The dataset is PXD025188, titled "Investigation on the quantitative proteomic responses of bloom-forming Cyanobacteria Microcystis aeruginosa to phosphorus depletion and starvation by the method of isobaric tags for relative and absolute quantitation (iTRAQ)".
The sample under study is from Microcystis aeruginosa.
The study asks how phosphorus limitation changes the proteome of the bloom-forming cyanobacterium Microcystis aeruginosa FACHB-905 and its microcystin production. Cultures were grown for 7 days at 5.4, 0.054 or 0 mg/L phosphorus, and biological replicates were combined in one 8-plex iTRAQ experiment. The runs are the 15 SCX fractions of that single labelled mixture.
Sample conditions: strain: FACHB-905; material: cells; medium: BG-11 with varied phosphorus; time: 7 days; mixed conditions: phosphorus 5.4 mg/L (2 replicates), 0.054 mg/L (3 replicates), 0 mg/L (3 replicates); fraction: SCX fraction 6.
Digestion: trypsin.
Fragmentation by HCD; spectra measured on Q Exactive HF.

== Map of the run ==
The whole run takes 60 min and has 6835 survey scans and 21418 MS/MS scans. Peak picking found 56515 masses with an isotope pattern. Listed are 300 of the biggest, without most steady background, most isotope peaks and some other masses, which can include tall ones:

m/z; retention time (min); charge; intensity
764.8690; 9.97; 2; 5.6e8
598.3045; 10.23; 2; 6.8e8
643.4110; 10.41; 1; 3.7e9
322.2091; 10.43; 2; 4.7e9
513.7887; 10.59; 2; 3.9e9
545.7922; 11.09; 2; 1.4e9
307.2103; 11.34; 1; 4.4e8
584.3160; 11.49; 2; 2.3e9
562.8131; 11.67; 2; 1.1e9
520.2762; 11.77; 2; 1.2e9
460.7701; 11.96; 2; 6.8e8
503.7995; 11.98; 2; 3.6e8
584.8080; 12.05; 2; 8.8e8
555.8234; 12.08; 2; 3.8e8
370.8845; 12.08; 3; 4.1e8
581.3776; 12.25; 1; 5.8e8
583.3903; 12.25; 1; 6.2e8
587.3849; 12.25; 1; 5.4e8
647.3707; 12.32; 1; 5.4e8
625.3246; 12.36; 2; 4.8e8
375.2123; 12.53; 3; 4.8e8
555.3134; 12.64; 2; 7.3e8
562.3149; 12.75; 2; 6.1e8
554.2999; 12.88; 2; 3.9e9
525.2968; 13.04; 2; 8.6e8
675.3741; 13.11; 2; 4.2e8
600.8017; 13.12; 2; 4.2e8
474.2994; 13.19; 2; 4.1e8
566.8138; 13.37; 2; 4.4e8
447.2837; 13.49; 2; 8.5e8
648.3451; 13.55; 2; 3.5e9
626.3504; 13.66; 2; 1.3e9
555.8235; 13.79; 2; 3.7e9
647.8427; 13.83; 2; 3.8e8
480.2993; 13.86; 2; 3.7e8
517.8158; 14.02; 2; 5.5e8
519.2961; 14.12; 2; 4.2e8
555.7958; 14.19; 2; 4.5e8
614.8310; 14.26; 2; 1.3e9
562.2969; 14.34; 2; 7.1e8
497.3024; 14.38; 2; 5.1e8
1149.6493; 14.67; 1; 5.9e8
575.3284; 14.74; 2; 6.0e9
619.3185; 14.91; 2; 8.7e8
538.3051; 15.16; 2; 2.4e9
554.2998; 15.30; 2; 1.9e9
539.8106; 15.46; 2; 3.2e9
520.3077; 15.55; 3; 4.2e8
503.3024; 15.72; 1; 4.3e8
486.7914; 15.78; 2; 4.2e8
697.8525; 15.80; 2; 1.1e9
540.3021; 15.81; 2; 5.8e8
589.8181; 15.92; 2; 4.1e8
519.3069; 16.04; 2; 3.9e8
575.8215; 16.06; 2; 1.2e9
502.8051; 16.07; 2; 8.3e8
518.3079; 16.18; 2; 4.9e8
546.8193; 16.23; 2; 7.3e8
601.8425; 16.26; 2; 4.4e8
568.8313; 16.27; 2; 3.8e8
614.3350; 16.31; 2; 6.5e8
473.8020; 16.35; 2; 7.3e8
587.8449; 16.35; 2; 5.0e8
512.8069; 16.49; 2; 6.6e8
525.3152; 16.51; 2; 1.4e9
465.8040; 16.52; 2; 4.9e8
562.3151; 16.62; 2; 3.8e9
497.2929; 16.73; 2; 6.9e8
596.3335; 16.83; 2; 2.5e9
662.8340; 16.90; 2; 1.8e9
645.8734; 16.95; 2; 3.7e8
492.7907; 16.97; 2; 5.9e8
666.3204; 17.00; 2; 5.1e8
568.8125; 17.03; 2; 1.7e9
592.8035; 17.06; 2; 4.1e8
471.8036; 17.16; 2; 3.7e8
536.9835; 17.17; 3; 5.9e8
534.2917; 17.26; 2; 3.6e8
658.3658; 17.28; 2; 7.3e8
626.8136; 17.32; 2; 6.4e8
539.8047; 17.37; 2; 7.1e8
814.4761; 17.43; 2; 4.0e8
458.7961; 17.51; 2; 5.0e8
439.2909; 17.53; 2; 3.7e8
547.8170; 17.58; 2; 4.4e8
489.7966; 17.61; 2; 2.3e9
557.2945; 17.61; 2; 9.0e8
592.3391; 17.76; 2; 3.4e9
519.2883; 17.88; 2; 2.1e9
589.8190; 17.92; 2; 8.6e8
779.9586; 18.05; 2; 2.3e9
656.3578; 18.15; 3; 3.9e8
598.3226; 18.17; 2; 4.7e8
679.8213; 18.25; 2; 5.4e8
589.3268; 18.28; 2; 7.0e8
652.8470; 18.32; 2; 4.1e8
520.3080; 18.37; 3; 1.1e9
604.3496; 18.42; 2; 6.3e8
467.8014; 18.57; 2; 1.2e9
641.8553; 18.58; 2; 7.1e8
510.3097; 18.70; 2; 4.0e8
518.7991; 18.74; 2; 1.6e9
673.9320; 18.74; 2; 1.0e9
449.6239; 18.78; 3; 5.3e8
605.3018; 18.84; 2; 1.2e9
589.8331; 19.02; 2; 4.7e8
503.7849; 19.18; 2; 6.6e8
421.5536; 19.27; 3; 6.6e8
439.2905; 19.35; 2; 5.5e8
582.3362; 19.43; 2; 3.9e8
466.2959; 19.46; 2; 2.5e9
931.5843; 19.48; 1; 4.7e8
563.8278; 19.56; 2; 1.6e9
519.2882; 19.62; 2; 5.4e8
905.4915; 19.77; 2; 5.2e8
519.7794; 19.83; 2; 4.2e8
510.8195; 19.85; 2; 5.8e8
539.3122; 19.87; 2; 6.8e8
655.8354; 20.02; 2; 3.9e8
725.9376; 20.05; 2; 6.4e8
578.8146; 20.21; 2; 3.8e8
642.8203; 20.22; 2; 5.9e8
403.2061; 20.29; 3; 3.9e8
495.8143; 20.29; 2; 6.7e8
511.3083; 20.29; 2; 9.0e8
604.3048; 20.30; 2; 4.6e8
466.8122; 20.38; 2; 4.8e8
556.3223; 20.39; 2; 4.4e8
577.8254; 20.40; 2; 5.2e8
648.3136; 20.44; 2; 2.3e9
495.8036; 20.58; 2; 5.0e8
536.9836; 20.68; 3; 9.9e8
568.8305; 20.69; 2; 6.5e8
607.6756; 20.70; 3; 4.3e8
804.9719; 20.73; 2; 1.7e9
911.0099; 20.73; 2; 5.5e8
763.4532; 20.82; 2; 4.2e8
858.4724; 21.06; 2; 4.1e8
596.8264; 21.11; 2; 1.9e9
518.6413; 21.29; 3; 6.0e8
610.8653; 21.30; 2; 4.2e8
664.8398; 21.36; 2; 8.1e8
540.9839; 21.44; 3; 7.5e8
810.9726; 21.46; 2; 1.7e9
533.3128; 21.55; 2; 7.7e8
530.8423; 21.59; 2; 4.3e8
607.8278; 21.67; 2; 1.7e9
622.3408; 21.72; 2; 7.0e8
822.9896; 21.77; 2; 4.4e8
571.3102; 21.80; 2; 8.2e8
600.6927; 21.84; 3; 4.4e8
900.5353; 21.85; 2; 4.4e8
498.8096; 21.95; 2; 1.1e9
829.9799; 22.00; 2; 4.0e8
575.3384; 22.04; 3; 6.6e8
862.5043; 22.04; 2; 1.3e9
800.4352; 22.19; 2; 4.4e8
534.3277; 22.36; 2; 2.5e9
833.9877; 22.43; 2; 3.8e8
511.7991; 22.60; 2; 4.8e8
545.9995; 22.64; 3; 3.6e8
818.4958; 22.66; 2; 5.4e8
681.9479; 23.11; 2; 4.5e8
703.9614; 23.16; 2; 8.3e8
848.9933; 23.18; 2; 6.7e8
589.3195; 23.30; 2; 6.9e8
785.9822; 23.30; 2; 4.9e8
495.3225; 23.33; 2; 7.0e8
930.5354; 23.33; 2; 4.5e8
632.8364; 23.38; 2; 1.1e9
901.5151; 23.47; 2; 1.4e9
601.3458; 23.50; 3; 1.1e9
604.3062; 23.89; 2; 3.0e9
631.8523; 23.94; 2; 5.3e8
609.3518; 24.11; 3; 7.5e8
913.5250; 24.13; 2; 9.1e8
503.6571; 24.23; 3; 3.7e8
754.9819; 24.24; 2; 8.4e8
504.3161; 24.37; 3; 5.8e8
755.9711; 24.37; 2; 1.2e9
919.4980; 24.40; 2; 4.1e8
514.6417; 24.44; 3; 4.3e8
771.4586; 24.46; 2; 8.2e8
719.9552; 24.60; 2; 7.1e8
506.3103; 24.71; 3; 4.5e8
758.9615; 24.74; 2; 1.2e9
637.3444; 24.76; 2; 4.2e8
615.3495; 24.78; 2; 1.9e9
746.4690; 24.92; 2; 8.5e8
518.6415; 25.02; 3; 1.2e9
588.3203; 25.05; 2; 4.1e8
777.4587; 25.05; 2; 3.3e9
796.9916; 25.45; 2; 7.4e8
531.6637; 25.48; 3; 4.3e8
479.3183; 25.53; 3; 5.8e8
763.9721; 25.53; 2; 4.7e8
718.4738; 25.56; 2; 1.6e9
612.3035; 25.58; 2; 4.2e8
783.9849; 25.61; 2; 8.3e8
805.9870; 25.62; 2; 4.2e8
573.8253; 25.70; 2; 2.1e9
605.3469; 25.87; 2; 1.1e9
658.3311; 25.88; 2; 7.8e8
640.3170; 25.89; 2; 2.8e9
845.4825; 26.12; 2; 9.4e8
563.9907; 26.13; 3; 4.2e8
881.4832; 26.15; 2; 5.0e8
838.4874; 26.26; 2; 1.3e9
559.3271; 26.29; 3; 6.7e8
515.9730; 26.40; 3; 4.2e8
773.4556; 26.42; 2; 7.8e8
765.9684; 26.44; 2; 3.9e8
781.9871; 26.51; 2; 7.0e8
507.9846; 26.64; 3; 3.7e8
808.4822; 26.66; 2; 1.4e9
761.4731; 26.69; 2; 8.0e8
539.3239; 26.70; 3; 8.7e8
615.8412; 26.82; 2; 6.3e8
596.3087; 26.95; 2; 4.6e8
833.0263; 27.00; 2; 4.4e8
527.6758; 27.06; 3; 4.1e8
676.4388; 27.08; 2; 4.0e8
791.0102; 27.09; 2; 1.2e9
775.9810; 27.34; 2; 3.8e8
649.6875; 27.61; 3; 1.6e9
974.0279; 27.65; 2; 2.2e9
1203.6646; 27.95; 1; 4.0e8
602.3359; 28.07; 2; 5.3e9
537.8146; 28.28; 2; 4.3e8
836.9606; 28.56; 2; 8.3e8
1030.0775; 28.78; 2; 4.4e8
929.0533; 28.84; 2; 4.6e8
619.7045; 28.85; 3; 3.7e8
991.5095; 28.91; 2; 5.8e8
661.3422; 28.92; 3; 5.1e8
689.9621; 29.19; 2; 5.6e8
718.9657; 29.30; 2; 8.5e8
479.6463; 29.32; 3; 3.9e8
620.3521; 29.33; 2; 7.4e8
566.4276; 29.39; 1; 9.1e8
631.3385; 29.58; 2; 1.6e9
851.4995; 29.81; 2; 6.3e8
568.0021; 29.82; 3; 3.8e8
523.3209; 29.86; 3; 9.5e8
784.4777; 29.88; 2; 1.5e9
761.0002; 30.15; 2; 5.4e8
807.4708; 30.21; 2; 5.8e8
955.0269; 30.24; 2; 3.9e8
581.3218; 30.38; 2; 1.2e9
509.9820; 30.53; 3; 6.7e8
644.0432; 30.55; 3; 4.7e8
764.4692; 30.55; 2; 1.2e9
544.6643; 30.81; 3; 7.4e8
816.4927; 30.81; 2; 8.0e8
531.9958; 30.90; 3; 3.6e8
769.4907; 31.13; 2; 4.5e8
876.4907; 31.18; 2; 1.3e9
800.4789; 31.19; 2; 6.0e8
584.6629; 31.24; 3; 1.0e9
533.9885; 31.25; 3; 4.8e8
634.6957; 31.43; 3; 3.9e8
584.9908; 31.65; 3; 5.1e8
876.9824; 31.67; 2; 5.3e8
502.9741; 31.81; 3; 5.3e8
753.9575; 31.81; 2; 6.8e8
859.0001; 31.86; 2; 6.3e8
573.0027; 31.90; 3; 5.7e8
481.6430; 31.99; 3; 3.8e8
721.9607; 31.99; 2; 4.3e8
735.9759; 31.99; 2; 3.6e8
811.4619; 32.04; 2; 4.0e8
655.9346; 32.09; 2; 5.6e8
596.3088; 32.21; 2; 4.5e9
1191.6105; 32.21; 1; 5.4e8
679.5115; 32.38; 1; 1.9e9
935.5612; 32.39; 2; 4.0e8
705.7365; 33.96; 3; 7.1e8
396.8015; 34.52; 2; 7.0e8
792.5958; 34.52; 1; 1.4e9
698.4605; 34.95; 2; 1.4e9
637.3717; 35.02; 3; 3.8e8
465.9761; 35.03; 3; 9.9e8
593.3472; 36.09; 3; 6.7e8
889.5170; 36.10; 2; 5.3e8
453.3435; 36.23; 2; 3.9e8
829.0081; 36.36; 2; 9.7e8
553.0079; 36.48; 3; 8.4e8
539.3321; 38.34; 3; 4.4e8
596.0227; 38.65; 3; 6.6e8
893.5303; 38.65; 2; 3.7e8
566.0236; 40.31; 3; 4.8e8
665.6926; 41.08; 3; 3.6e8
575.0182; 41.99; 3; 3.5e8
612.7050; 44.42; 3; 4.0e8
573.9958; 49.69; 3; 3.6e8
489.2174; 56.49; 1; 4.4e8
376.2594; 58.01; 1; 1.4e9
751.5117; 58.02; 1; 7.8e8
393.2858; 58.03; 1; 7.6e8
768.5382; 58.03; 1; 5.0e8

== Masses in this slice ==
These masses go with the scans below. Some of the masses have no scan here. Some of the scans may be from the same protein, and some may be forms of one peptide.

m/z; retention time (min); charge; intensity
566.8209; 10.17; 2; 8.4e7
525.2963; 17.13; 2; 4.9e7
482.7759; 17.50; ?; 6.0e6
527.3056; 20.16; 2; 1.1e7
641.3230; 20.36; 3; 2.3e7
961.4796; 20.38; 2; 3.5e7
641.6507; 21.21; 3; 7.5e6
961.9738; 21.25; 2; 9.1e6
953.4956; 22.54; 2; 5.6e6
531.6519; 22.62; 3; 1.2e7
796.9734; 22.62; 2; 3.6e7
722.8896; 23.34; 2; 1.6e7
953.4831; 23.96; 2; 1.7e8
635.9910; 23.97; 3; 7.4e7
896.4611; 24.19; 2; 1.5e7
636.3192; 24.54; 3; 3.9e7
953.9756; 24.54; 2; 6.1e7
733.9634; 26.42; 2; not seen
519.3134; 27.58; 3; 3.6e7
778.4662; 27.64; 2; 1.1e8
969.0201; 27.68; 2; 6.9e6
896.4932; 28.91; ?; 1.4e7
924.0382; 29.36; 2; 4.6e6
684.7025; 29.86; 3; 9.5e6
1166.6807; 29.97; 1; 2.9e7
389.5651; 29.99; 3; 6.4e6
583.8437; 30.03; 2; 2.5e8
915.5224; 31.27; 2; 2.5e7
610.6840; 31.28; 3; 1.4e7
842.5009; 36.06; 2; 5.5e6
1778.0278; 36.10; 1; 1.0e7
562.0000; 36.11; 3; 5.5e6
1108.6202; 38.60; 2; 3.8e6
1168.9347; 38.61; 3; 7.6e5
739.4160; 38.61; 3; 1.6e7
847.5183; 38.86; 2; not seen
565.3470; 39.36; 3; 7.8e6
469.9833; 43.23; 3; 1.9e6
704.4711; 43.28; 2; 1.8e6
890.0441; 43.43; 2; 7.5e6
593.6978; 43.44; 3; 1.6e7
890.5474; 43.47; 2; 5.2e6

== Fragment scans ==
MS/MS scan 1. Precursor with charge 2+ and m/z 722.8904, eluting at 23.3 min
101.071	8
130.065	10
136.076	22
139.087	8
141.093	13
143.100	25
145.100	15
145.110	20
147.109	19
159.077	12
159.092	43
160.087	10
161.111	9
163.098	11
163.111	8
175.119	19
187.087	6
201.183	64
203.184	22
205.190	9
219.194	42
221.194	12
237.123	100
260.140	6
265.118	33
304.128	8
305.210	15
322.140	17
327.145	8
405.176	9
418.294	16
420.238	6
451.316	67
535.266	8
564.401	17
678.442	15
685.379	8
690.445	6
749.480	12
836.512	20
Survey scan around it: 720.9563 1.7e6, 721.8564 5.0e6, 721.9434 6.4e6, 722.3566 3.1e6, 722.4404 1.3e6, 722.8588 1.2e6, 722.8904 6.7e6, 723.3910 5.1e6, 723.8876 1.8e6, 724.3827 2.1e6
Peptide call: TYGTWSANIK(+304.21) (confidence 0.99)
Source protein: Water-soluble carotenoid protein (MAE_18910, B0JWN3)
Assignments: 451.316: y1, 564.401: y2, 678.442: y3, 749.480: y4, 836.512: y5, 265.118: b2, 322.140: b3, 304.128: b3-H2O, 405.176: b4-H2O, 237.123: a2, 159.077: int(GT), 136.076: Y immonium, 159.092: W immonium, 305.210: cleaved tag

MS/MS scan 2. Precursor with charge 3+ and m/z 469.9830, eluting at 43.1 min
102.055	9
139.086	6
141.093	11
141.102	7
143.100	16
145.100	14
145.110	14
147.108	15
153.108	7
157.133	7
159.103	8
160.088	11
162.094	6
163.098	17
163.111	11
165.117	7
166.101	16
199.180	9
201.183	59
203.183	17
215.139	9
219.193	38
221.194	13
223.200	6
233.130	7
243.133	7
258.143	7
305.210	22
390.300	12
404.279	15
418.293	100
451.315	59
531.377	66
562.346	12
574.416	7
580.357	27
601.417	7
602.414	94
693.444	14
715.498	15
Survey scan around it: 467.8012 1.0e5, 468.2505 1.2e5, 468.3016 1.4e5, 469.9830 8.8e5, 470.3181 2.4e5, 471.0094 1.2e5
Peptide call: (+304.21)-LIAILEK(+304.21) (confidence 0.90)
Source protein: Transposase (MAE_60350, B0JK03)
Assignments: 451.315: y1, 580.357: y2, 693.444: y3, 418.293: b1, 531.377: b2, 602.414: b3, 715.498: b4, 562.346: y2-H2O, 390.300: a1, 574.416: a3, 215.139: int(LE-CO), 243.133: int(LE), 102.055: E immonium, 305.210: cleaved tag

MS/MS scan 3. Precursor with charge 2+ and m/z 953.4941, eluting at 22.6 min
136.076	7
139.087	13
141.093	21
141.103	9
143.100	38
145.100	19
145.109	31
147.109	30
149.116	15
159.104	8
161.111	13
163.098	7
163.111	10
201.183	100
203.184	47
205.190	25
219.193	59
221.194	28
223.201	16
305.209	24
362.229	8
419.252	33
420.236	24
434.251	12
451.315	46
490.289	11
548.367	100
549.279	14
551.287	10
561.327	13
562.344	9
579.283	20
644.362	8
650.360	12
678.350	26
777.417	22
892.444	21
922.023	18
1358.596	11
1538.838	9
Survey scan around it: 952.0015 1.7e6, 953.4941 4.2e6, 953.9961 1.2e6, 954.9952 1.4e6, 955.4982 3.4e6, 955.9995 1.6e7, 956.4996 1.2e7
Peptide call: (+304.21)-NC(+57.02)VVDMGYDPK(+304.21) (confidence 0.90)
Source protein: Water-soluble carotenoid protein (MAE_18910, B0JWN3)
Assignments: 451.315: y1, 548.367: y2, 419.252: b1, 579.283: b2, 678.350: b3, 777.417: b4, 892.444: b5, 1358.596: b9, 551.287: a2, 650.360: a3, 136.076: Y immonium, 305.209: cleaved tag

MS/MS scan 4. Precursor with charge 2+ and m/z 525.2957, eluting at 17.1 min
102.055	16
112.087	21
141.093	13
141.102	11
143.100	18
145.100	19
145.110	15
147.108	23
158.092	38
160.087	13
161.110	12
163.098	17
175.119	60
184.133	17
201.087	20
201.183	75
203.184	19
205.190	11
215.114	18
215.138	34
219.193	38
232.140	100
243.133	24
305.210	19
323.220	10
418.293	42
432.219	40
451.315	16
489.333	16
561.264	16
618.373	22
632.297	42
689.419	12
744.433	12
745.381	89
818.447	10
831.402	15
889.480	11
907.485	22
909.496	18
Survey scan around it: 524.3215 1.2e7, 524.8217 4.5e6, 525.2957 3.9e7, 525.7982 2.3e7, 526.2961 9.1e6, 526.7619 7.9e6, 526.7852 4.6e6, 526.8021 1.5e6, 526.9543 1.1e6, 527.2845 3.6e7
Peptide call: (+304.21)-LAEAEGR (confidence 0.99)
Source protein: 30S ribosomal protein S1 (rps1, B0JTB0)
Assignments: 175.119: y1, 232.140: y2, 432.219: y4, 561.264: y5, 632.297: y6, 418.293: b1, 489.333: b2, 618.373: b3, 689.419: b4, 818.447: b5, 158.092: y1-NH3, 215.114: y2-NH3, 102.055: E immonium, 112.087: R-NH3 immonium, 305.210: cleaved tag

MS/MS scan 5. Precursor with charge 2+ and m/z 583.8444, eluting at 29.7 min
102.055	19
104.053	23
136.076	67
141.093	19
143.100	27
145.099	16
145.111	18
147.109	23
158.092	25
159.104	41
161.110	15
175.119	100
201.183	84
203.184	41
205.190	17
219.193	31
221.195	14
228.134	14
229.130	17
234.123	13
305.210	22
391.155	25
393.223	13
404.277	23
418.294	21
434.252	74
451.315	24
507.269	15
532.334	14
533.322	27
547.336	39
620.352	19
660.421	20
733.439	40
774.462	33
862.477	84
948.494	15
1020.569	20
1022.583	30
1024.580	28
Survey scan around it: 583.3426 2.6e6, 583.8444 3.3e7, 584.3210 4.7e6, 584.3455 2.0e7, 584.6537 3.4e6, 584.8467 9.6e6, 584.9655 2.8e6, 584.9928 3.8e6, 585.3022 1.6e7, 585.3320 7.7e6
Peptide call: (+304.21)-ELLNFAR (confidence 0.98)
Source protein: Water-soluble carotenoid protein (MAE_18910, B0JWN3)
Assignments: 175.119: y1, 393.223: y3, 507.269: y4, 620.352: y5, 733.439: y6, 434.252: b1, 547.336: b2, 660.421: b3, 774.462: b4, 158.092: y1-NH3, 229.130: y2-NH3, 102.055: E immonium, 305.210: cleaved tag

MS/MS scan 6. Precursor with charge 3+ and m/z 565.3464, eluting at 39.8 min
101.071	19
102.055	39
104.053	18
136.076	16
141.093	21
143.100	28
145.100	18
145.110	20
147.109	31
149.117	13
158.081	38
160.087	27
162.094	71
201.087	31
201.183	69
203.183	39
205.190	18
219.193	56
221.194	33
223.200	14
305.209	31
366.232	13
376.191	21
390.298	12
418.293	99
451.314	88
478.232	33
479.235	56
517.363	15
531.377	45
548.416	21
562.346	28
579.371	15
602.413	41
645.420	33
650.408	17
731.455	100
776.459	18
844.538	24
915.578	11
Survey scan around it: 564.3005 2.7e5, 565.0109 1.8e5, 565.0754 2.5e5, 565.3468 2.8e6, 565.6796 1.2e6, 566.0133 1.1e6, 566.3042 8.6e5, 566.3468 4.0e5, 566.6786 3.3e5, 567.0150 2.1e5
Peptide call: (+304.21)-LLAELAEAQK(+304.21) (confidence 0.75)
Assignments: 451.314: y1, 579.371: y2, 650.408: y3, 418.293: b1, 531.377: b2, 602.413: b3, 731.455: b4, 844.538: b5, 915.578: b6, 562.346: y2-NH3, 390.298: a1, 101.071: Q immonium, 102.055: E immonium, 305.209: cleaved tag

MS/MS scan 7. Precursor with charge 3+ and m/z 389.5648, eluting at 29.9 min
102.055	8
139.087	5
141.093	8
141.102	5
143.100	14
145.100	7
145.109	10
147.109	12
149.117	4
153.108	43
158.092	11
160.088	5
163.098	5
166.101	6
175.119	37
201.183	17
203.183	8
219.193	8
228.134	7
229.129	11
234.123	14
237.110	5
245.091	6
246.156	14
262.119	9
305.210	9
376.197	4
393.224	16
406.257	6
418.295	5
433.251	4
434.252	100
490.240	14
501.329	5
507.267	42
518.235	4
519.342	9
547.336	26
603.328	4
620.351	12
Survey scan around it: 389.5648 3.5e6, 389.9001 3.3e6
The same neutral mass as scan 5, in a different charge state and at about the same time. Shared peaks include that scan's b1, b2, y1, y3, y4 and y5.
Peptide call: (+304.21)-ELLNFAR (confidence 0.99)
Source protein: Water-soluble carotenoid protein (MAE_18910, B0JWN3)
Assignments: 175.119: y1, 246.156: y2, 393.224: y3, 507.267: y4, 620.351: y5, 434.252: b1, 547.336: b2, 158.092: y1-NH3, 229.129: y2-NH3, 376.197: y3-NH3, 490.240: y4-NH3, 603.328: y5-NH3, 406.257: a1, 519.342: a2, 228.134: int(LN), 234.123: int(NF-CO), 262.119: int(NF), 102.055: E immonium, 305.210: cleaved tag

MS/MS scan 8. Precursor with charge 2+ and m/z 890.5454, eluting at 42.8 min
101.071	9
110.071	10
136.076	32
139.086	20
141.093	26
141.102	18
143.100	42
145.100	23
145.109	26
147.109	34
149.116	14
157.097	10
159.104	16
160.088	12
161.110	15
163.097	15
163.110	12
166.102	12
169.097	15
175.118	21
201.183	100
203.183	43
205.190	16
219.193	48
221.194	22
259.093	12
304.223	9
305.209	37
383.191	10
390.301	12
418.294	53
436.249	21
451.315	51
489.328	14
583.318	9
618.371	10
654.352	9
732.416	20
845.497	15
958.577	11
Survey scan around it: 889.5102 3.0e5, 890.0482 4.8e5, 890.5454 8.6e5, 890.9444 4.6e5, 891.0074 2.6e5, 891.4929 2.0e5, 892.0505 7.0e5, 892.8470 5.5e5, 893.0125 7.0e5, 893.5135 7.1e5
Peptide call: (+304.21)-LAENILEQLK(+304.21) at M+1 (confidence 0.99)
Source protein: Transposase (MAE_60350, B0JK03)
Assignments: 451.315: y1, 418.294: b1, 489.328: b2, 618.371: b3, 732.416: b4, 845.497: b5, 958.577: b6, 390.301: a1, 101.071: Q immonium, 305.209: cleaved tag

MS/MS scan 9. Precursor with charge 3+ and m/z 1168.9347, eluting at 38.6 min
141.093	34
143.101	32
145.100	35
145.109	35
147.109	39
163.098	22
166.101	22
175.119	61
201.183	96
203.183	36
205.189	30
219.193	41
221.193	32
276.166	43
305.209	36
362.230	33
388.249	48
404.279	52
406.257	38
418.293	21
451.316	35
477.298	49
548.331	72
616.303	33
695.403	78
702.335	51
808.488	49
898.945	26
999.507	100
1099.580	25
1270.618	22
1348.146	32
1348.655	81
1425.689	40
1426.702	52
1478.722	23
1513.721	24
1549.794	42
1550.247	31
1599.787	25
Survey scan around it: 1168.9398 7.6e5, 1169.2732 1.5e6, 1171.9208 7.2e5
Peptide call: (+304.21)-TAAFIPVQEMSINRVDNPEEVLQPNETR at M+3 (confidence 0.35); alternatively (+304.21)-TAAFIPVQEMSIN(+0.98)RVDNPEEVLQPNETR at M+2 (confidence 0.25); alternatively (+304.21)-TAAFIPVQEMSINRVDN(+0.98)PEEVLQPNETR at M+2 (confidence 0.10); alternatively (+304.21)-TAAFIPVQ(+0.98)EMSINRVDNPEEVLQPNETR at M+2 (confidence 0.10)
Source protein: 30S ribosomal protein S1 (rps1, B0JTB0), if the peptide is right
Assignments, taking the likeliest candidate: 175.119: y1, 276.166: y2, 616.303: y5, 1425.689: y12, 406.257: b1, 477.298: b2, 548.331: b3, 695.403: b4, 808.488: b5, 1426.702: y12 isotope

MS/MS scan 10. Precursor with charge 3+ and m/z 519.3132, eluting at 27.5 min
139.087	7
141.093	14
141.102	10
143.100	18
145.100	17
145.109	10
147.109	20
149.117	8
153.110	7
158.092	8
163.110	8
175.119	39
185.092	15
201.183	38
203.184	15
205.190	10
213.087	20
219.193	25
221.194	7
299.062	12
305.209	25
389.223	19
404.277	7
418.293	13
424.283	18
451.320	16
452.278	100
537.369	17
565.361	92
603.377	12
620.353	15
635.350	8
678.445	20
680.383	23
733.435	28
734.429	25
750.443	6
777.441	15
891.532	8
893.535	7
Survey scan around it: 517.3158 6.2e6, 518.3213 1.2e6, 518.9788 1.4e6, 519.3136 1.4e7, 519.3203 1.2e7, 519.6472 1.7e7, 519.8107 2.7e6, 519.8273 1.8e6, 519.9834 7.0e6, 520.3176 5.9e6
Peptide call: (+304.21)-FLLTPDNK(+304.21) (confidence 0.85)
Source protein: Water-soluble carotenoid protein (MAE_18910, B0JWN3)
Assignments: 451.320: y1, 680.383: y3, 777.441: y4, 389.223: y4++, 452.278: b1, 565.361: b2, 678.445: b3, 424.283: a1, 537.369: a2, 185.092: int(PD-CO), 213.087: int(PD), 305.209: cleaved tag

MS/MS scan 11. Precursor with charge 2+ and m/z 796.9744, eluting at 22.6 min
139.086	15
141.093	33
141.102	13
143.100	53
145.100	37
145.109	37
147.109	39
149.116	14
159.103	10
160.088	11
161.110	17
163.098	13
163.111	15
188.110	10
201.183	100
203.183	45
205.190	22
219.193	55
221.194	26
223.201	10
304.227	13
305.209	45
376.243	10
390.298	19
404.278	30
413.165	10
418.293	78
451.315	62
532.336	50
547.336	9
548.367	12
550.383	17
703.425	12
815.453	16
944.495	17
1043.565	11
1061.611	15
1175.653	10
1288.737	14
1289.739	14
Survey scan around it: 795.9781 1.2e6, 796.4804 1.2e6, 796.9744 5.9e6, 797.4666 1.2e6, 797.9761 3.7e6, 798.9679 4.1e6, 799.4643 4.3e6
Peptide call: (+304.21)-INPADEVVK(+304.21) (confidence 0.99)
Source protein: Radical SAM core domain-containing protein (MAE_11090, B0JSN7)
Assignments: 451.315: y1, 550.383: y2, 1061.611: y7, 1175.653: y8, 418.293: b1, 532.336: b2, 815.453: b5, 944.495: b6, 1043.565: b7, 390.298: a1, 413.165: int(PADE), 305.209: cleaved tag

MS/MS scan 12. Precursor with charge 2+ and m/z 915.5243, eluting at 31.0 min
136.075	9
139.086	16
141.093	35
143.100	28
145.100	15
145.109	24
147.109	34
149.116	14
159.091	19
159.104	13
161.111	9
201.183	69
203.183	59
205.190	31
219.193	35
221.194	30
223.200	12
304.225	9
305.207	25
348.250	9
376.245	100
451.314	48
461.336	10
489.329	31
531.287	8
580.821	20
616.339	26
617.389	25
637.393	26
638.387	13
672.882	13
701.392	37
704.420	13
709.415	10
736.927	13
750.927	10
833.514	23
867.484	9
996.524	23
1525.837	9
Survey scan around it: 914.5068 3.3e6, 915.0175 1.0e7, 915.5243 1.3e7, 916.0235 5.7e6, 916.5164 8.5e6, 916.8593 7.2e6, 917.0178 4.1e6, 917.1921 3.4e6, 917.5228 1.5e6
Peptide call: (+304.21)-ALQSYEPVWK(+304.21) at M+1 (confidence 0.99)
Source protein: Dihydroorotate dehydrogenase (MAE_38150, B0JPR3)
Assignments: 451.314: y1, 637.393: y2, 833.514: y4, 376.245: b1, 489.329: b2, 617.389: b3, 704.420: b4, 867.484: b5, 996.524: b6, 348.250: a1, 461.336: a2, 136.075: Y immonium, 159.091: W immonium

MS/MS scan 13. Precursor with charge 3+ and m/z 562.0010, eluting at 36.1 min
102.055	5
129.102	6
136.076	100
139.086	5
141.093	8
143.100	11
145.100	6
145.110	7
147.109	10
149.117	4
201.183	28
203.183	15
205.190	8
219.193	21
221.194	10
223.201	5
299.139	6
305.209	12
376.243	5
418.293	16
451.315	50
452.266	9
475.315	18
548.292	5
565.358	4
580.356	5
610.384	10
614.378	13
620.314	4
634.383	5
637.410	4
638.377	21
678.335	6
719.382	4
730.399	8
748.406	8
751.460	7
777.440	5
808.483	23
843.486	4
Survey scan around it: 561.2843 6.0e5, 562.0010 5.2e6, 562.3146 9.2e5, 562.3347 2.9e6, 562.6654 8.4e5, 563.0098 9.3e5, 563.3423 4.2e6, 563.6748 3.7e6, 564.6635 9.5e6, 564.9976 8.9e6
Peptide call: (+304.21)-LGYLGVYYK(+304.21) (confidence 0.99)
Source protein: Circadian clock oscillator protein KaiA (kaiA, B0JLH1)
Assignments: 451.315: y1, 614.378: y2, 777.440: y3, 418.293: b1, 475.315: b2, 638.377: b3, 751.460: b4, 808.483: b5, 610.384: a3, 136.076: Y immonium, 305.209: cleaved tag

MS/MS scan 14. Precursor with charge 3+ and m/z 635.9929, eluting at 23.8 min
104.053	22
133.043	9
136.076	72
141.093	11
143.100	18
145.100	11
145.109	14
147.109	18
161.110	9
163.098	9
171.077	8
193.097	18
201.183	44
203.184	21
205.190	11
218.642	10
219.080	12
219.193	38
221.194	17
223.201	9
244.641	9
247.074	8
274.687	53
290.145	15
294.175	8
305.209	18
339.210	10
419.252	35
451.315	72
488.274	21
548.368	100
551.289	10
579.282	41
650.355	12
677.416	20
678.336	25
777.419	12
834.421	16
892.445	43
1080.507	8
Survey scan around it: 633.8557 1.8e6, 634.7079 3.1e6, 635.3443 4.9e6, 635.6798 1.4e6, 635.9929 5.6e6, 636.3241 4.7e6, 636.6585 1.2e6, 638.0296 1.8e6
Same neutral mass as scan 3, in a different charge state. The peaks in common include scan 3's b1, b2, b4, b5, y1 and y2.
Peptide call: (+304.21)-NC(+57.02)VVDMGYDPK(+304.21) (confidence 0.99)
Source protein: Water-soluble carotenoid protein (MAE_18910, B0JWN3)
Assignments: 451.315: y1, 548.368: y2, 274.687: y2++, 419.252: b1, 579.282: b2, 777.419: b4, 892.445: b5, 1080.507: b7, 551.289: a2, 650.355: a3, 219.080: int(DM-CO), 247.074: int(DM), 104.053: M immonium, 133.043: C(cam) immonium, 136.076: Y immonium, 305.209: cleaved tag

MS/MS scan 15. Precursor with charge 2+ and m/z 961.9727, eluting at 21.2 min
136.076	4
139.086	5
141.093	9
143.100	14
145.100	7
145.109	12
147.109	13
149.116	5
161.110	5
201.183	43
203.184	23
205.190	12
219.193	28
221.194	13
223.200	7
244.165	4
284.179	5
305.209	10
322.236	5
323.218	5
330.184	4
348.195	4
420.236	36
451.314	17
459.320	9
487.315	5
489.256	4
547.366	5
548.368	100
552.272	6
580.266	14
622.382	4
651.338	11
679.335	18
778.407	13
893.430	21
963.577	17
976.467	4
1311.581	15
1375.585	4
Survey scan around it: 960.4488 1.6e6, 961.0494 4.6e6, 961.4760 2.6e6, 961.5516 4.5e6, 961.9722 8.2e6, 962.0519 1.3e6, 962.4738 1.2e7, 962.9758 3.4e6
Peptide call: (+304.21)-N(+0.98)C(+57.02)VVDM(+15.99)GYDPK(+304.21) (confidence 0.99)
Source protein: Water-soluble carotenoid protein (MAE_18910, B0JWN3)
Assignments: 451.314: y1, 548.368: y2, 420.236: b1, 580.266: b2, 679.335: b3, 778.407: b4, 893.430: b5, 1375.585: b9, 976.467: b6-CH4SO, 1311.581: b9-CH4SO, 552.272: a2, 651.338: a3, 136.076: Y immonium, 305.209: cleaved tag

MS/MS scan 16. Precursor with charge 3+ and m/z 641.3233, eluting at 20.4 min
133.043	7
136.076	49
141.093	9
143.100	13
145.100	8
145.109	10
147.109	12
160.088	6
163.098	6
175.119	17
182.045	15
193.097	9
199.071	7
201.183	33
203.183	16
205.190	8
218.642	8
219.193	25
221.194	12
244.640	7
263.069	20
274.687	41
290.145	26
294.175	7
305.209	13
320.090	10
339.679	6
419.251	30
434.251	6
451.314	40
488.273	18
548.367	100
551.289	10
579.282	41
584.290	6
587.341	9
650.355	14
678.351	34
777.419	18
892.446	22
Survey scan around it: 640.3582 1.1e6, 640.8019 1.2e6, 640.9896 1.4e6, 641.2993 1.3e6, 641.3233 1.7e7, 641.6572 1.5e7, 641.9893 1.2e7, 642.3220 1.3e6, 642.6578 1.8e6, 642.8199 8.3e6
Against scan 15, the neutral mass is about 0.98 Da lighter. The peaks in common include scan 15's y1 and y2. Moved by the same mass: that scan's b1 to 419.251, b2 to 579.282, b3 to 678.351, b4 to 777.419, b5 to 892.446.
Peptide call: (+304.21)-NC(+57.02)VVDM(+15.99)GYDPK(+304.21) (confidence 0.99)
Source protein: Water-soluble carotenoid protein (MAE_18910, B0JWN3)
Assignments: 451.314: y1, 548.367: y2, 274.687: y2++, 419.251: b1, 579.282: b2, 678.351: b3, 777.419: b4, 892.446: b5, 551.289: a2, 650.355: a3, 263.069: int(DM(+15.99)), 320.090: int(DM(+15.99)G), 133.043: C(cam) immonium, 136.076: Y immonium, 305.209: cleaved tag

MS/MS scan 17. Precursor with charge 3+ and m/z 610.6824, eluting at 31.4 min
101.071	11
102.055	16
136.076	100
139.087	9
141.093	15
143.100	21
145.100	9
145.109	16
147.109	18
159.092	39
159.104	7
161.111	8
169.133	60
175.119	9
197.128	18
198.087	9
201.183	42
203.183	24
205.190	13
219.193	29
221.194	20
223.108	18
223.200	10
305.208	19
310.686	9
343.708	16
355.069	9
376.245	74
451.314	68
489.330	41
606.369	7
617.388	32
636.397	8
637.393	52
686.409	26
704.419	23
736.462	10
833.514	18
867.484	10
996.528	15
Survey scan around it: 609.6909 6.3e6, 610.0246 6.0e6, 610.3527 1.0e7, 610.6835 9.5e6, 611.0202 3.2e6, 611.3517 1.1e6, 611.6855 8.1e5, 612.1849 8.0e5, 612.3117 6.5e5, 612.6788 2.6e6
Peptide call: (+304.21)-ALQSYEPVWK(+304.21) at M+1 (confidence 0.99)
Source protein: Dihydroorotate dehydrogenase (MAE_38150, B0JPR3)
Assignments: 451.314: y1, 637.393: y2, 736.462: y3, 833.514: y4, 376.245: b1, 489.330: b2, 617.388: b3, 704.419: b4, 867.484: b5, 996.528: b6, 310.686: y2-NH3++, 686.409: b4-H2O, 169.133: int(PV-CO), 197.128: int(PV), 101.071: Q immonium, 102.055: E immonium, 136.076: Y immonium, 159.092: W immonium, 305.208: cleaved tag

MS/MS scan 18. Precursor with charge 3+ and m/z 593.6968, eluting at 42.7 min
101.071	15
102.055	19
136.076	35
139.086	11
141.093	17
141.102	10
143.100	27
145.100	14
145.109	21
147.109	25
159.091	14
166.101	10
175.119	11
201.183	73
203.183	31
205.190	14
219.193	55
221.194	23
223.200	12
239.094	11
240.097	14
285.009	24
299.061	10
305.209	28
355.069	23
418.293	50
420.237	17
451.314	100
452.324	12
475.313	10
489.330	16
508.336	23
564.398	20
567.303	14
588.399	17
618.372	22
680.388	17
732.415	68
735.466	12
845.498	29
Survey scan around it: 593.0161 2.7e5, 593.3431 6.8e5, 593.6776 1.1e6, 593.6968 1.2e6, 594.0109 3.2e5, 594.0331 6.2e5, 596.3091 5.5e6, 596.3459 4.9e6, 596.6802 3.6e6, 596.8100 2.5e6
Peptide call: (+304.21)-LAENILEQLK(+304.21) (confidence 0.99)
Source protein: Transposase (MAE_60350, B0JK03)
Assignments: 451.314: y1, 564.398: y2, 418.293: b1, 489.330: b2, 618.372: b3, 732.415: b4, 845.498: b5, 101.071: Q immonium, 102.055: E immonium, 305.209: cleaved tag

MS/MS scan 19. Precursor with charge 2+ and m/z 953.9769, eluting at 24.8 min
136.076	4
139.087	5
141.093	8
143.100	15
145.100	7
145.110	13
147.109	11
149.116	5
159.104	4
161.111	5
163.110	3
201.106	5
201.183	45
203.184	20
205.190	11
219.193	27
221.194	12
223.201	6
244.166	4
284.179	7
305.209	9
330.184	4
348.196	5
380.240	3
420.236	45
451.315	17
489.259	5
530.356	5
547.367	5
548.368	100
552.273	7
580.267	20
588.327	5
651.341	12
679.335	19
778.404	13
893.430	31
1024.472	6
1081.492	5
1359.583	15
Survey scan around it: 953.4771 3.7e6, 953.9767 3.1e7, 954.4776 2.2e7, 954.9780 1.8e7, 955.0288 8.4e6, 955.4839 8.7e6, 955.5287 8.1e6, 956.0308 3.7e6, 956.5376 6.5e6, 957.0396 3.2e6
Against scan 3, this peptide measures about 0.97 Da heavier. Recurring here: that scan's y1 and y2. Shifted by that mass: scan 3's b5 to 893.430, b9 to 1359.583.
Peptide call: (+304.21)-N(+0.98)C(+57.02)VVDMGYDPK(+304.21) (confidence 0.99)
Source protein: Water-soluble carotenoid protein (MAE_18910, B0JWN3)
Assignments: 451.315: y1, 548.368: y2, 420.236: b1, 580.267: b2, 679.335: b3, 778.404: b4, 893.430: b5, 1024.472: b6, 1081.492: b7, 1359.583: b9, 530.356: y2-H2O, 552.273: a2, 651.341: a3, 136.076: Y immonium, 305.209: cleaved tag

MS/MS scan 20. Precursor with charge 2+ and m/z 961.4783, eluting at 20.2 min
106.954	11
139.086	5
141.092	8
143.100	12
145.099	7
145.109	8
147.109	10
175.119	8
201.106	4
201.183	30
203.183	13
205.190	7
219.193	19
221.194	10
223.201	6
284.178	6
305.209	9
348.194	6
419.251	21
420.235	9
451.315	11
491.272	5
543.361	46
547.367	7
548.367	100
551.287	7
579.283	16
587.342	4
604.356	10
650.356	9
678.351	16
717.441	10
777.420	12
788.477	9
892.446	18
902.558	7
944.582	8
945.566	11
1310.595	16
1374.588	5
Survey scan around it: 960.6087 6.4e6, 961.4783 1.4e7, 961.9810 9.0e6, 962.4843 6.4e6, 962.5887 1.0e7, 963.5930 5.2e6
The same neutral mass as scan 16, at another charge and at about the same time. Shared peaks include scan 16's b1, b2, b3, b4, b5, y1 and y2.
Peptide call: (+304.21)-NC(+57.02)VVDM(+15.99)GYDPK(+304.21) (confidence 0.99)
Source protein: Water-soluble carotenoid protein (MAE_18910, B0JWN3)
Assignments: 451.315: y1, 548.367: y2, 419.251: b1, 579.283: b2, 678.351: b3, 777.420: b4, 892.446: b5, 1374.588: b9, 1310.595: b9-CH4SO, 551.287: a2, 650.356: a3, 305.209: cleaved tag

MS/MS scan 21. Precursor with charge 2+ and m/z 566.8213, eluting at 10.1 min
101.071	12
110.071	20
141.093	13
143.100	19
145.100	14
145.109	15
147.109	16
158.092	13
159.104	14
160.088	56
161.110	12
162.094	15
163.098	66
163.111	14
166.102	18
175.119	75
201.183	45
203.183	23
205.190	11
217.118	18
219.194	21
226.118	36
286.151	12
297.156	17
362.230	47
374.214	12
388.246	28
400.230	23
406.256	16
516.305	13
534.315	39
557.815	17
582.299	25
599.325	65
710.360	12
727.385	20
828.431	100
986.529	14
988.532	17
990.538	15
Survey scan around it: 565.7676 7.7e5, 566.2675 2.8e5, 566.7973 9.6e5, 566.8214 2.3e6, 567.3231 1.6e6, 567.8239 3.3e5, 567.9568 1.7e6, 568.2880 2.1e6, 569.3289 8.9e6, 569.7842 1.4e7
Peptide call: (+304.21)-TQPQAQR (confidence 0.60)
Source protein: Radical SAM core domain-containing protein (MAE_11090, B0JSN7), if the peptide is right
Assignments: 175.119: y1, 374.214: y3, 599.325: y5, 727.385: y6, 406.256: b1, 534.315: b2, 158.092: y1-NH3, 286.151: y2-NH3, 582.299: y5-NH3, 710.360: y6-NH3, 516.305: b2-H2O, 557.815: precursor-H2O++, 297.156: int(PQA), 101.071: Q immonium

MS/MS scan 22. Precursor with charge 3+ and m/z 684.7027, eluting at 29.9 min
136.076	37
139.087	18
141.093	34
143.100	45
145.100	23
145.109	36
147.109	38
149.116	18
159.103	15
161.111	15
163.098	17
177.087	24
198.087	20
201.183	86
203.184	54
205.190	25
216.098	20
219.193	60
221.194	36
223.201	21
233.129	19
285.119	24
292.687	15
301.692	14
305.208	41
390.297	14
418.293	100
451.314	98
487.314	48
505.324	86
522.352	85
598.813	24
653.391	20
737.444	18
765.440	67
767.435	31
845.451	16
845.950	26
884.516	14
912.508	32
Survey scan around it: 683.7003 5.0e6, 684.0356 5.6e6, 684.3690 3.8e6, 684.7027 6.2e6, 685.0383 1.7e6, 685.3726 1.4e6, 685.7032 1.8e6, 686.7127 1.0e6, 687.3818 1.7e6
Peptide call: (+304.21)-LSPYFSNTANMAK(+304.21) (confidence 0.99)
Source protein: Dihydroorotate dehydrogenase (MAE_38150, B0JPR3)
Assignments: 451.314: y1, 522.352: y2, 653.391: y3, 767.435: y4, 418.293: b1, 505.324: b2, 765.440: b4, 912.508: b5, 487.314: b2-H2O, 390.297: a1, 737.444: a4, 884.516: a5, 198.087: int(NT-H2O), 216.098: int(NT), 136.076: Y immonium, 305.208: cleaved tag

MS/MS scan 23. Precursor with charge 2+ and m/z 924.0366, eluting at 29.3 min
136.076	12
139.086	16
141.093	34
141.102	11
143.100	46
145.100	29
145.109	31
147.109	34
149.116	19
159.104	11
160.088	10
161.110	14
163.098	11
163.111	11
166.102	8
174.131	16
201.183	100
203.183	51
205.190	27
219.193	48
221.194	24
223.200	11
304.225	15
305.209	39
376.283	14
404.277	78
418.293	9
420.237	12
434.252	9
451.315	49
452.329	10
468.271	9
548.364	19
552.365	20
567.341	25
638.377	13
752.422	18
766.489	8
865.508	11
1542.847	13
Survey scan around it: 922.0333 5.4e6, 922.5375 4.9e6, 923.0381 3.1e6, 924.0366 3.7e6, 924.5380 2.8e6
Peptide call: (+304.21)-VYANLSETITK(+304.21) (confidence 0.99)
Source protein: 3-methyl-2-oxobutanoate hydroxymethyltransferase (panB, B0JGU8)
Assignments: 451.315: y1, 552.365: y2, 766.489: y4, 404.277: b1, 567.341: b2, 638.377: b3, 752.422: b4, 865.508: b5, 376.283: a1, 136.076: Y immonium, 305.209: cleaved tag

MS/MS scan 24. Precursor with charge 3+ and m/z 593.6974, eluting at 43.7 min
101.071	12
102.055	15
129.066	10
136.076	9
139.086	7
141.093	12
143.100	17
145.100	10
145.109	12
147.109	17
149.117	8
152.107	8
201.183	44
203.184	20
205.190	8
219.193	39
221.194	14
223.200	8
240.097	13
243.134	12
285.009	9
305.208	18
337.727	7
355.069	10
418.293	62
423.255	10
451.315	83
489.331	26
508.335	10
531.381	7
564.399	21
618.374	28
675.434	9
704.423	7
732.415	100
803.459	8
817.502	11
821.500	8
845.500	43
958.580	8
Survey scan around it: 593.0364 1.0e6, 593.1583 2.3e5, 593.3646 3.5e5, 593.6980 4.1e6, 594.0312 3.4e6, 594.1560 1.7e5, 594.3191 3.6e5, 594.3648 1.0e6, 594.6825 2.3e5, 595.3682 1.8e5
Same precursor as scan 18. The peaks in common include scan 18's b1, b2, b3, b4, b5, y1 and y2.
Peptide call: (+304.21)-LAENILEQLK(+304.21) (confidence 0.99)
Source protein: Transposase (MAE_60350, B0JK03)
Assignments: 451.315: y1, 564.399: y2, 821.500: y4, 418.293: b1, 489.331: b2, 618.374: b3, 732.415: b4, 845.500: b5, 958.580: b6, 675.434: y3-NH3, 704.423: a4, 817.502: a5, 243.134: int(LE), 101.071: Q immonium, 102.055: E immonium, 305.208: cleaved tag

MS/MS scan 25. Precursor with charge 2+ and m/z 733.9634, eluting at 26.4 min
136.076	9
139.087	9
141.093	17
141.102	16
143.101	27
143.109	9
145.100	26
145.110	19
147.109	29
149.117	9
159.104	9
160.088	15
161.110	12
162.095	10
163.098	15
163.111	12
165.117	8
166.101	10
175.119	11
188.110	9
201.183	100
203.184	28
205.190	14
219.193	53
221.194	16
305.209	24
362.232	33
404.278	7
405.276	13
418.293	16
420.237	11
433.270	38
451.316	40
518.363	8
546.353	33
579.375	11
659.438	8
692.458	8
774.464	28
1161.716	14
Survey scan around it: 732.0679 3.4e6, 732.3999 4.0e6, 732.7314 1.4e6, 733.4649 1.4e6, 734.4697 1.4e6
Peptide call: (+304.21)-GALIDIGAK(+304.21) at M+1 (confidence 0.99)
Source protein: 30S ribosomal protein S1 (rps1, B0JTB0)
Assignments: 451.316: y1, 579.375: y3, 692.458: y4, 362.232: b1, 433.270: b2, 546.353: b3, 659.438: b4, 774.464: b5, 405.276: a2, 518.363: a3, 305.209: cleaved tag

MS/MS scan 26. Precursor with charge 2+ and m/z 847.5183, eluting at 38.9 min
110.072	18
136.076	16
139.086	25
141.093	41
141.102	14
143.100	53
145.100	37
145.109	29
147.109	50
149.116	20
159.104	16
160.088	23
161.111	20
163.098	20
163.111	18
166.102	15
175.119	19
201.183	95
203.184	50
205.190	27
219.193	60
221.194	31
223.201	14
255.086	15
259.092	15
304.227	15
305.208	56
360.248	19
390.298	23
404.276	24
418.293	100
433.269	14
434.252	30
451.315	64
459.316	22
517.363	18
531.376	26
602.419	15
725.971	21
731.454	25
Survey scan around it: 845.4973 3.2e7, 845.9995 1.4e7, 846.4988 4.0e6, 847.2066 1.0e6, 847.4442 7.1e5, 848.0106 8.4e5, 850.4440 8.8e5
Peptide call: (+304.21)-LLAELAEAQK(+304.21) (confidence 0.75)
Assignments: 451.315: y1, 418.293: b1, 531.376: b2, 602.419: b3, 731.454: b4, 390.298: a1, 305.208: cleaved tag

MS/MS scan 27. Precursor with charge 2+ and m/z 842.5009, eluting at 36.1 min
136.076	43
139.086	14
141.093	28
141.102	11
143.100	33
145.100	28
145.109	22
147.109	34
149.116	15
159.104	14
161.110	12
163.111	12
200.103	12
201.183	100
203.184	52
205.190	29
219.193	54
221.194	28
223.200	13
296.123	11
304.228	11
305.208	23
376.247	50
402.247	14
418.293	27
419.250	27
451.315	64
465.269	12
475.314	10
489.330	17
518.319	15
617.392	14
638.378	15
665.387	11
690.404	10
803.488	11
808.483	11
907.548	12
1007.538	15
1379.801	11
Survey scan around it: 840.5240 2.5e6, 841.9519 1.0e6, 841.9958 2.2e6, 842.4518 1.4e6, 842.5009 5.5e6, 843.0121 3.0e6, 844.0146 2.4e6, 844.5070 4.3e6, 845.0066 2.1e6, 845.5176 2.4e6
The same neutral mass as scan 13, in a different charge state and at about the same time. The peaks in common include scan 13's b1, b2, b3, b5 and y1.
Peptide call: (+304.21)-LGYLGVYYK(+304.21) (confidence 0.99)
Source protein: Circadian clock oscillator protein KaiA (kaiA, B0JLH1)
Assignments: 451.315: y1, 418.293: b1, 475.314: b2, 638.378: b3, 808.483: b5, 907.548: b6, 136.076: Y immonium, 305.208: cleaved tag

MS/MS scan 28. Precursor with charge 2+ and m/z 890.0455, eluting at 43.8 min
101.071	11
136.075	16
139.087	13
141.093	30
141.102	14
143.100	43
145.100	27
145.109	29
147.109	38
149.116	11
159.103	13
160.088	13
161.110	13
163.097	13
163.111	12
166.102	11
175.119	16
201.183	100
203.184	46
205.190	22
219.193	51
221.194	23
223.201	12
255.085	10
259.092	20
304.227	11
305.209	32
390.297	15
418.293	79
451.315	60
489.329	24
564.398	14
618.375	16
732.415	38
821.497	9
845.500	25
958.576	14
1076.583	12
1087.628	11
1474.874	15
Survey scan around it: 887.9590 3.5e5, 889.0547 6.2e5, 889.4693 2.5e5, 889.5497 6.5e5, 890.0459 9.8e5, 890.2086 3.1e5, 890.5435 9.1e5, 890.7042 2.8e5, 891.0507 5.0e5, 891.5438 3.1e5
Same neutral mass as scan 24, in a different charge state and at about the same time. Recurring here: scan 24's b2, b3, b4, b5, b6, y1, y2 and y4.
Peptide call: (+304.21)-LAENILEQLK(+304.21) (confidence 0.99)
Source protein: Transposase (MAE_60350, B0JK03)
Assignments: 451.315: y1, 564.398: y2, 821.497: y4, 418.293: b1, 489.329: b2, 618.375: b3, 732.415: b4, 845.500: b5, 958.576: b6, 1087.628: b7, 390.297: a1, 101.071: Q immonium, 305.209: cleaved tag

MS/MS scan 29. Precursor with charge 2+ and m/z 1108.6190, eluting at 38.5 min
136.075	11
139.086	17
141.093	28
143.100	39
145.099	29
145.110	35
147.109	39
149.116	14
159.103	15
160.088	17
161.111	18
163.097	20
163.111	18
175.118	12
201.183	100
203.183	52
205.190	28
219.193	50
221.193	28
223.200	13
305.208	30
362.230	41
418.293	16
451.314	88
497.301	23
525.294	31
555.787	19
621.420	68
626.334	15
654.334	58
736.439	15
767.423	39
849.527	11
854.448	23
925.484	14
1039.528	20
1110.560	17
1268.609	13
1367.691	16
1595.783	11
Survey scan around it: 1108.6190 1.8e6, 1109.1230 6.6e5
Peptide call: (+304.21)-GYQ(+0.98)LSANASAVLDGIK(+304.21) (confidence 0.99)
Source protein: Water-soluble carotenoid protein (MAE_18910, B0JWN3)
Assignments: 451.314: y1, 621.420: y3, 736.439: y4, 849.527: y5, 362.230: b1, 525.294: b2, 654.334: b3, 767.423: b4, 854.448: b5, 925.484: b6, 1039.528: b7, 1110.560: b8, 1367.691: b11, 497.301: a2, 626.334: a3, 136.075: Y immonium, 305.208: cleaved tag

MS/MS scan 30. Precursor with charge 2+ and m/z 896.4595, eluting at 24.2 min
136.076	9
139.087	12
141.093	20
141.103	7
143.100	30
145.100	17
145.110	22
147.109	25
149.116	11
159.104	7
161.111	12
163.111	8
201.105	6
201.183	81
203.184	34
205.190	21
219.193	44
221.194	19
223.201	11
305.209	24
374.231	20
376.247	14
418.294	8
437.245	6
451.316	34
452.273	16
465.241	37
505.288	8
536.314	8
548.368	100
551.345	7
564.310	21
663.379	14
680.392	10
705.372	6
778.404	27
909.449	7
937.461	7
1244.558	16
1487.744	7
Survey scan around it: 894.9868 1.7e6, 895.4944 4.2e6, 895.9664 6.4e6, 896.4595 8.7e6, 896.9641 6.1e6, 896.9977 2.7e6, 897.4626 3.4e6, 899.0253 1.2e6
Relative to scan 14, the neutral mass is about 114.05 Da lighter. The peaks in common include that scan's y1 and y2. Moved by the same mass: that scan's b2 to 465.241 (b1 here), b4 to 663.379 (b3 here), b5 to 778.404 (b4 here).
Peptide call: (+304.21)-C(+57.02)VVDMGYDPK(+304.21) (confidence 0.99)
Source protein: Water-soluble carotenoid protein (MAE_18910, B0JWN3)
Assignments: 451.316: y1, 548.368: y2, 465.241: b1, 564.310: b2, 663.379: b3, 778.404: b4, 909.449: b5, 1244.558: b8, 437.245: a1, 536.314: a2, 136.076: Y immonium, 305.209: cleaved tag

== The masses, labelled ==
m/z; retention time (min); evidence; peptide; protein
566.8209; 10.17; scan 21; (+304.21)-TQPQAQR (uncertain); Radical SAM core domain-containing protein (B0JSN7), if the peptide is right
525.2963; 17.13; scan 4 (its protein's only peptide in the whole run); (+304.21)-LAEAEGR; rps1 (rests on one peptide)
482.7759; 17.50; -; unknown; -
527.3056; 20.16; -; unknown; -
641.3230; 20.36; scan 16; (+304.21)-NC(+57.02)VVDM(+15.99)GYDPK(+304.21); Water-soluble carotenoid protein (B0JWN3)
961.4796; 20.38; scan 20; (+304.21)-NC(+57.02)VVDM(+15.99)GYDPK(+304.21); Water-soluble carotenoid protein (B0JWN3)
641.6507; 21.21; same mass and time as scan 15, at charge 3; (+304.21)-N(+0.98)C(+57.02)VVDM(+15.99)GYDPK(+304.21); Water-soluble carotenoid protein (B0JWN3)
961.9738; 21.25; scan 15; (+304.21)-N(+0.98)C(+57.02)VVDM(+15.99)GYDPK(+304.21); Water-soluble carotenoid protein (B0JWN3)
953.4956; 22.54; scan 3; (+304.21)-NC(+57.02)VVDMGYDPK(+304.21); Water-soluble carotenoid protein (B0JWN3)
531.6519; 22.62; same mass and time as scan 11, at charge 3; (+304.21)-INPADEVVK(+304.21); Radical SAM core domain-containing protein (B0JSN7)
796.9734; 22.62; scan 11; (+304.21)-INPADEVVK(+304.21); Radical SAM core domain-containing protein (B0JSN7)
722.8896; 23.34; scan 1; TYGTWSANIK(+304.21); Water-soluble carotenoid protein (B0JWN3)
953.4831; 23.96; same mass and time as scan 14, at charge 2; (+304.21)-NC(+57.02)VVDMGYDPK(+304.21); Water-soluble carotenoid protein (B0JWN3)
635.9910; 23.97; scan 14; (+304.21)-NC(+57.02)VVDMGYDPK(+304.21); Water-soluble carotenoid protein (B0JWN3)
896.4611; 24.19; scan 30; (+304.21)-C(+57.02)VVDMGYDPK(+304.21); Water-soluble carotenoid protein (B0JWN3)
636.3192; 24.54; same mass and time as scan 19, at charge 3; (+304.21)-N(+0.98)C(+57.02)VVDMGYDPK(+304.21); Water-soluble carotenoid protein (B0JWN3)
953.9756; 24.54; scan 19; (+304.21)-N(+0.98)C(+57.02)VVDMGYDPK(+304.21); Water-soluble carotenoid protein (B0JWN3)
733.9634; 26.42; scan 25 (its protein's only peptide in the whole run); (+304.21)-GALIDIGAK(+304.21) at M+1; rps1 (rests on one peptide)
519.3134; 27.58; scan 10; (+304.21)-FLLTPDNK(+304.21); Water-soluble carotenoid protein (B0JWN3)
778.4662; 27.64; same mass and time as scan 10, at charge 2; (+304.21)-FLLTPDNK(+304.21); Water-soluble carotenoid protein (B0JWN3)
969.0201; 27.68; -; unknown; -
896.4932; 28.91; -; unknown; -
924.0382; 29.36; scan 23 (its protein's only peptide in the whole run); (+304.21)-VYANLSETITK(+304.21); panB (rests on one peptide)
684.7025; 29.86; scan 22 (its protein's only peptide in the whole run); (+304.21)-LSPYFSNTANMAK(+304.21); Dihydroorotate dehydrogenase (B0JPR3) (rests on one peptide)
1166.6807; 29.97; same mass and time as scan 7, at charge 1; (+304.21)-ELLNFAR; Water-soluble carotenoid protein (B0JWN3)
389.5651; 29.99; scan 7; (+304.21)-ELLNFAR; Water-soluble carotenoid protein (B0JWN3)
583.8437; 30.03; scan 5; (+304.21)-ELLNFAR; Water-soluble carotenoid protein (B0JWN3)
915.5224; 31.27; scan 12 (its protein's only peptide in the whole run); (+304.21)-ALQSYEPVWK(+304.21) at M+1; Dihydroorotate dehydrogenase (B0JPR3) (rests on one peptide)
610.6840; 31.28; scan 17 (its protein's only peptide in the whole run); (+304.21)-ALQSYEPVWK(+304.21) at M+1; Dihydroorotate dehydrogenase (B0JPR3) (rests on one peptide)
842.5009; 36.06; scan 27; (+304.21)-LGYLGVYYK(+304.21); kaiA
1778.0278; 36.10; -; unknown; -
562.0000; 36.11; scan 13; (+304.21)-LGYLGVYYK(+304.21); kaiA
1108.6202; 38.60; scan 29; (+304.21)-GYQ(+0.98)LSANASAVLDGIK(+304.21); Water-soluble carotenoid protein (B0JWN3)
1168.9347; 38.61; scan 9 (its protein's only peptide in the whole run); (+304.21)-TAAFIPVQEMSINRVDNPEEVLQPNETR at M+3 (only a guess); rps1, if the peptide is right (rests on one peptide)
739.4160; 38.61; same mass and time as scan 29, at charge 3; (+304.21)-GYQ(+0.98)LSANASAVLDGIK(+304.21); Water-soluble carotenoid protein (B0JWN3)
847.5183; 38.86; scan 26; (+304.21)-LLAELAEAQK(+304.21) (uncertain); -
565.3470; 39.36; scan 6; (+304.21)-LLAELAEAQK(+304.21) (uncertain); -
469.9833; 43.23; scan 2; (+304.21)-LIAILEK(+304.21); Transposase (B0JK03)
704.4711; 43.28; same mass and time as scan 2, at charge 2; (+304.21)-LIAILEK(+304.21); Transposase (B0JK03)
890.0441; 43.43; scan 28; (+304.21)-LAENILEQLK(+304.21); Transposase (B0JK03)
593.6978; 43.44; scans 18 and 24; (+304.21)-LAENILEQLK(+304.21); Transposase (B0JK03)
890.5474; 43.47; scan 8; (+304.21)-LAENILEQLK(+304.21) at M+1; Transposase (B0JK03)

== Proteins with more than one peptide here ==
- Scans 1, 3, 5, 7, 10, 14, 15, 16, 19, 20, 29 and 30: 6 peptides of Water-soluble carotenoid protein (MAE_18910, B0JWN3). These scans cover residues 97-106, 128-143, 156-166, 292-299 and 313-319 of its 320 residues.
- Scans 2, 8, 18, 24 and 28: 2 peptides of Transposase (MAE_60350, B0JK03). These scans cover residues 101-110 and 176-182 of its 404 residues.
- Scans 4 and 25: 2 peptides of 30S ribosomal protein S1 (rps1, B0JTB0). These scans cover residues 46-54 and 297-303 of its 330 residues. Scan 9 may belong here too.
- Scans 12, 17 and 22: 2 peptides of Dihydroorotate dehydrogenase (MAE_38150, B0JPR3). These scans cover residues 173-185 and 325-334 of its 341 residues.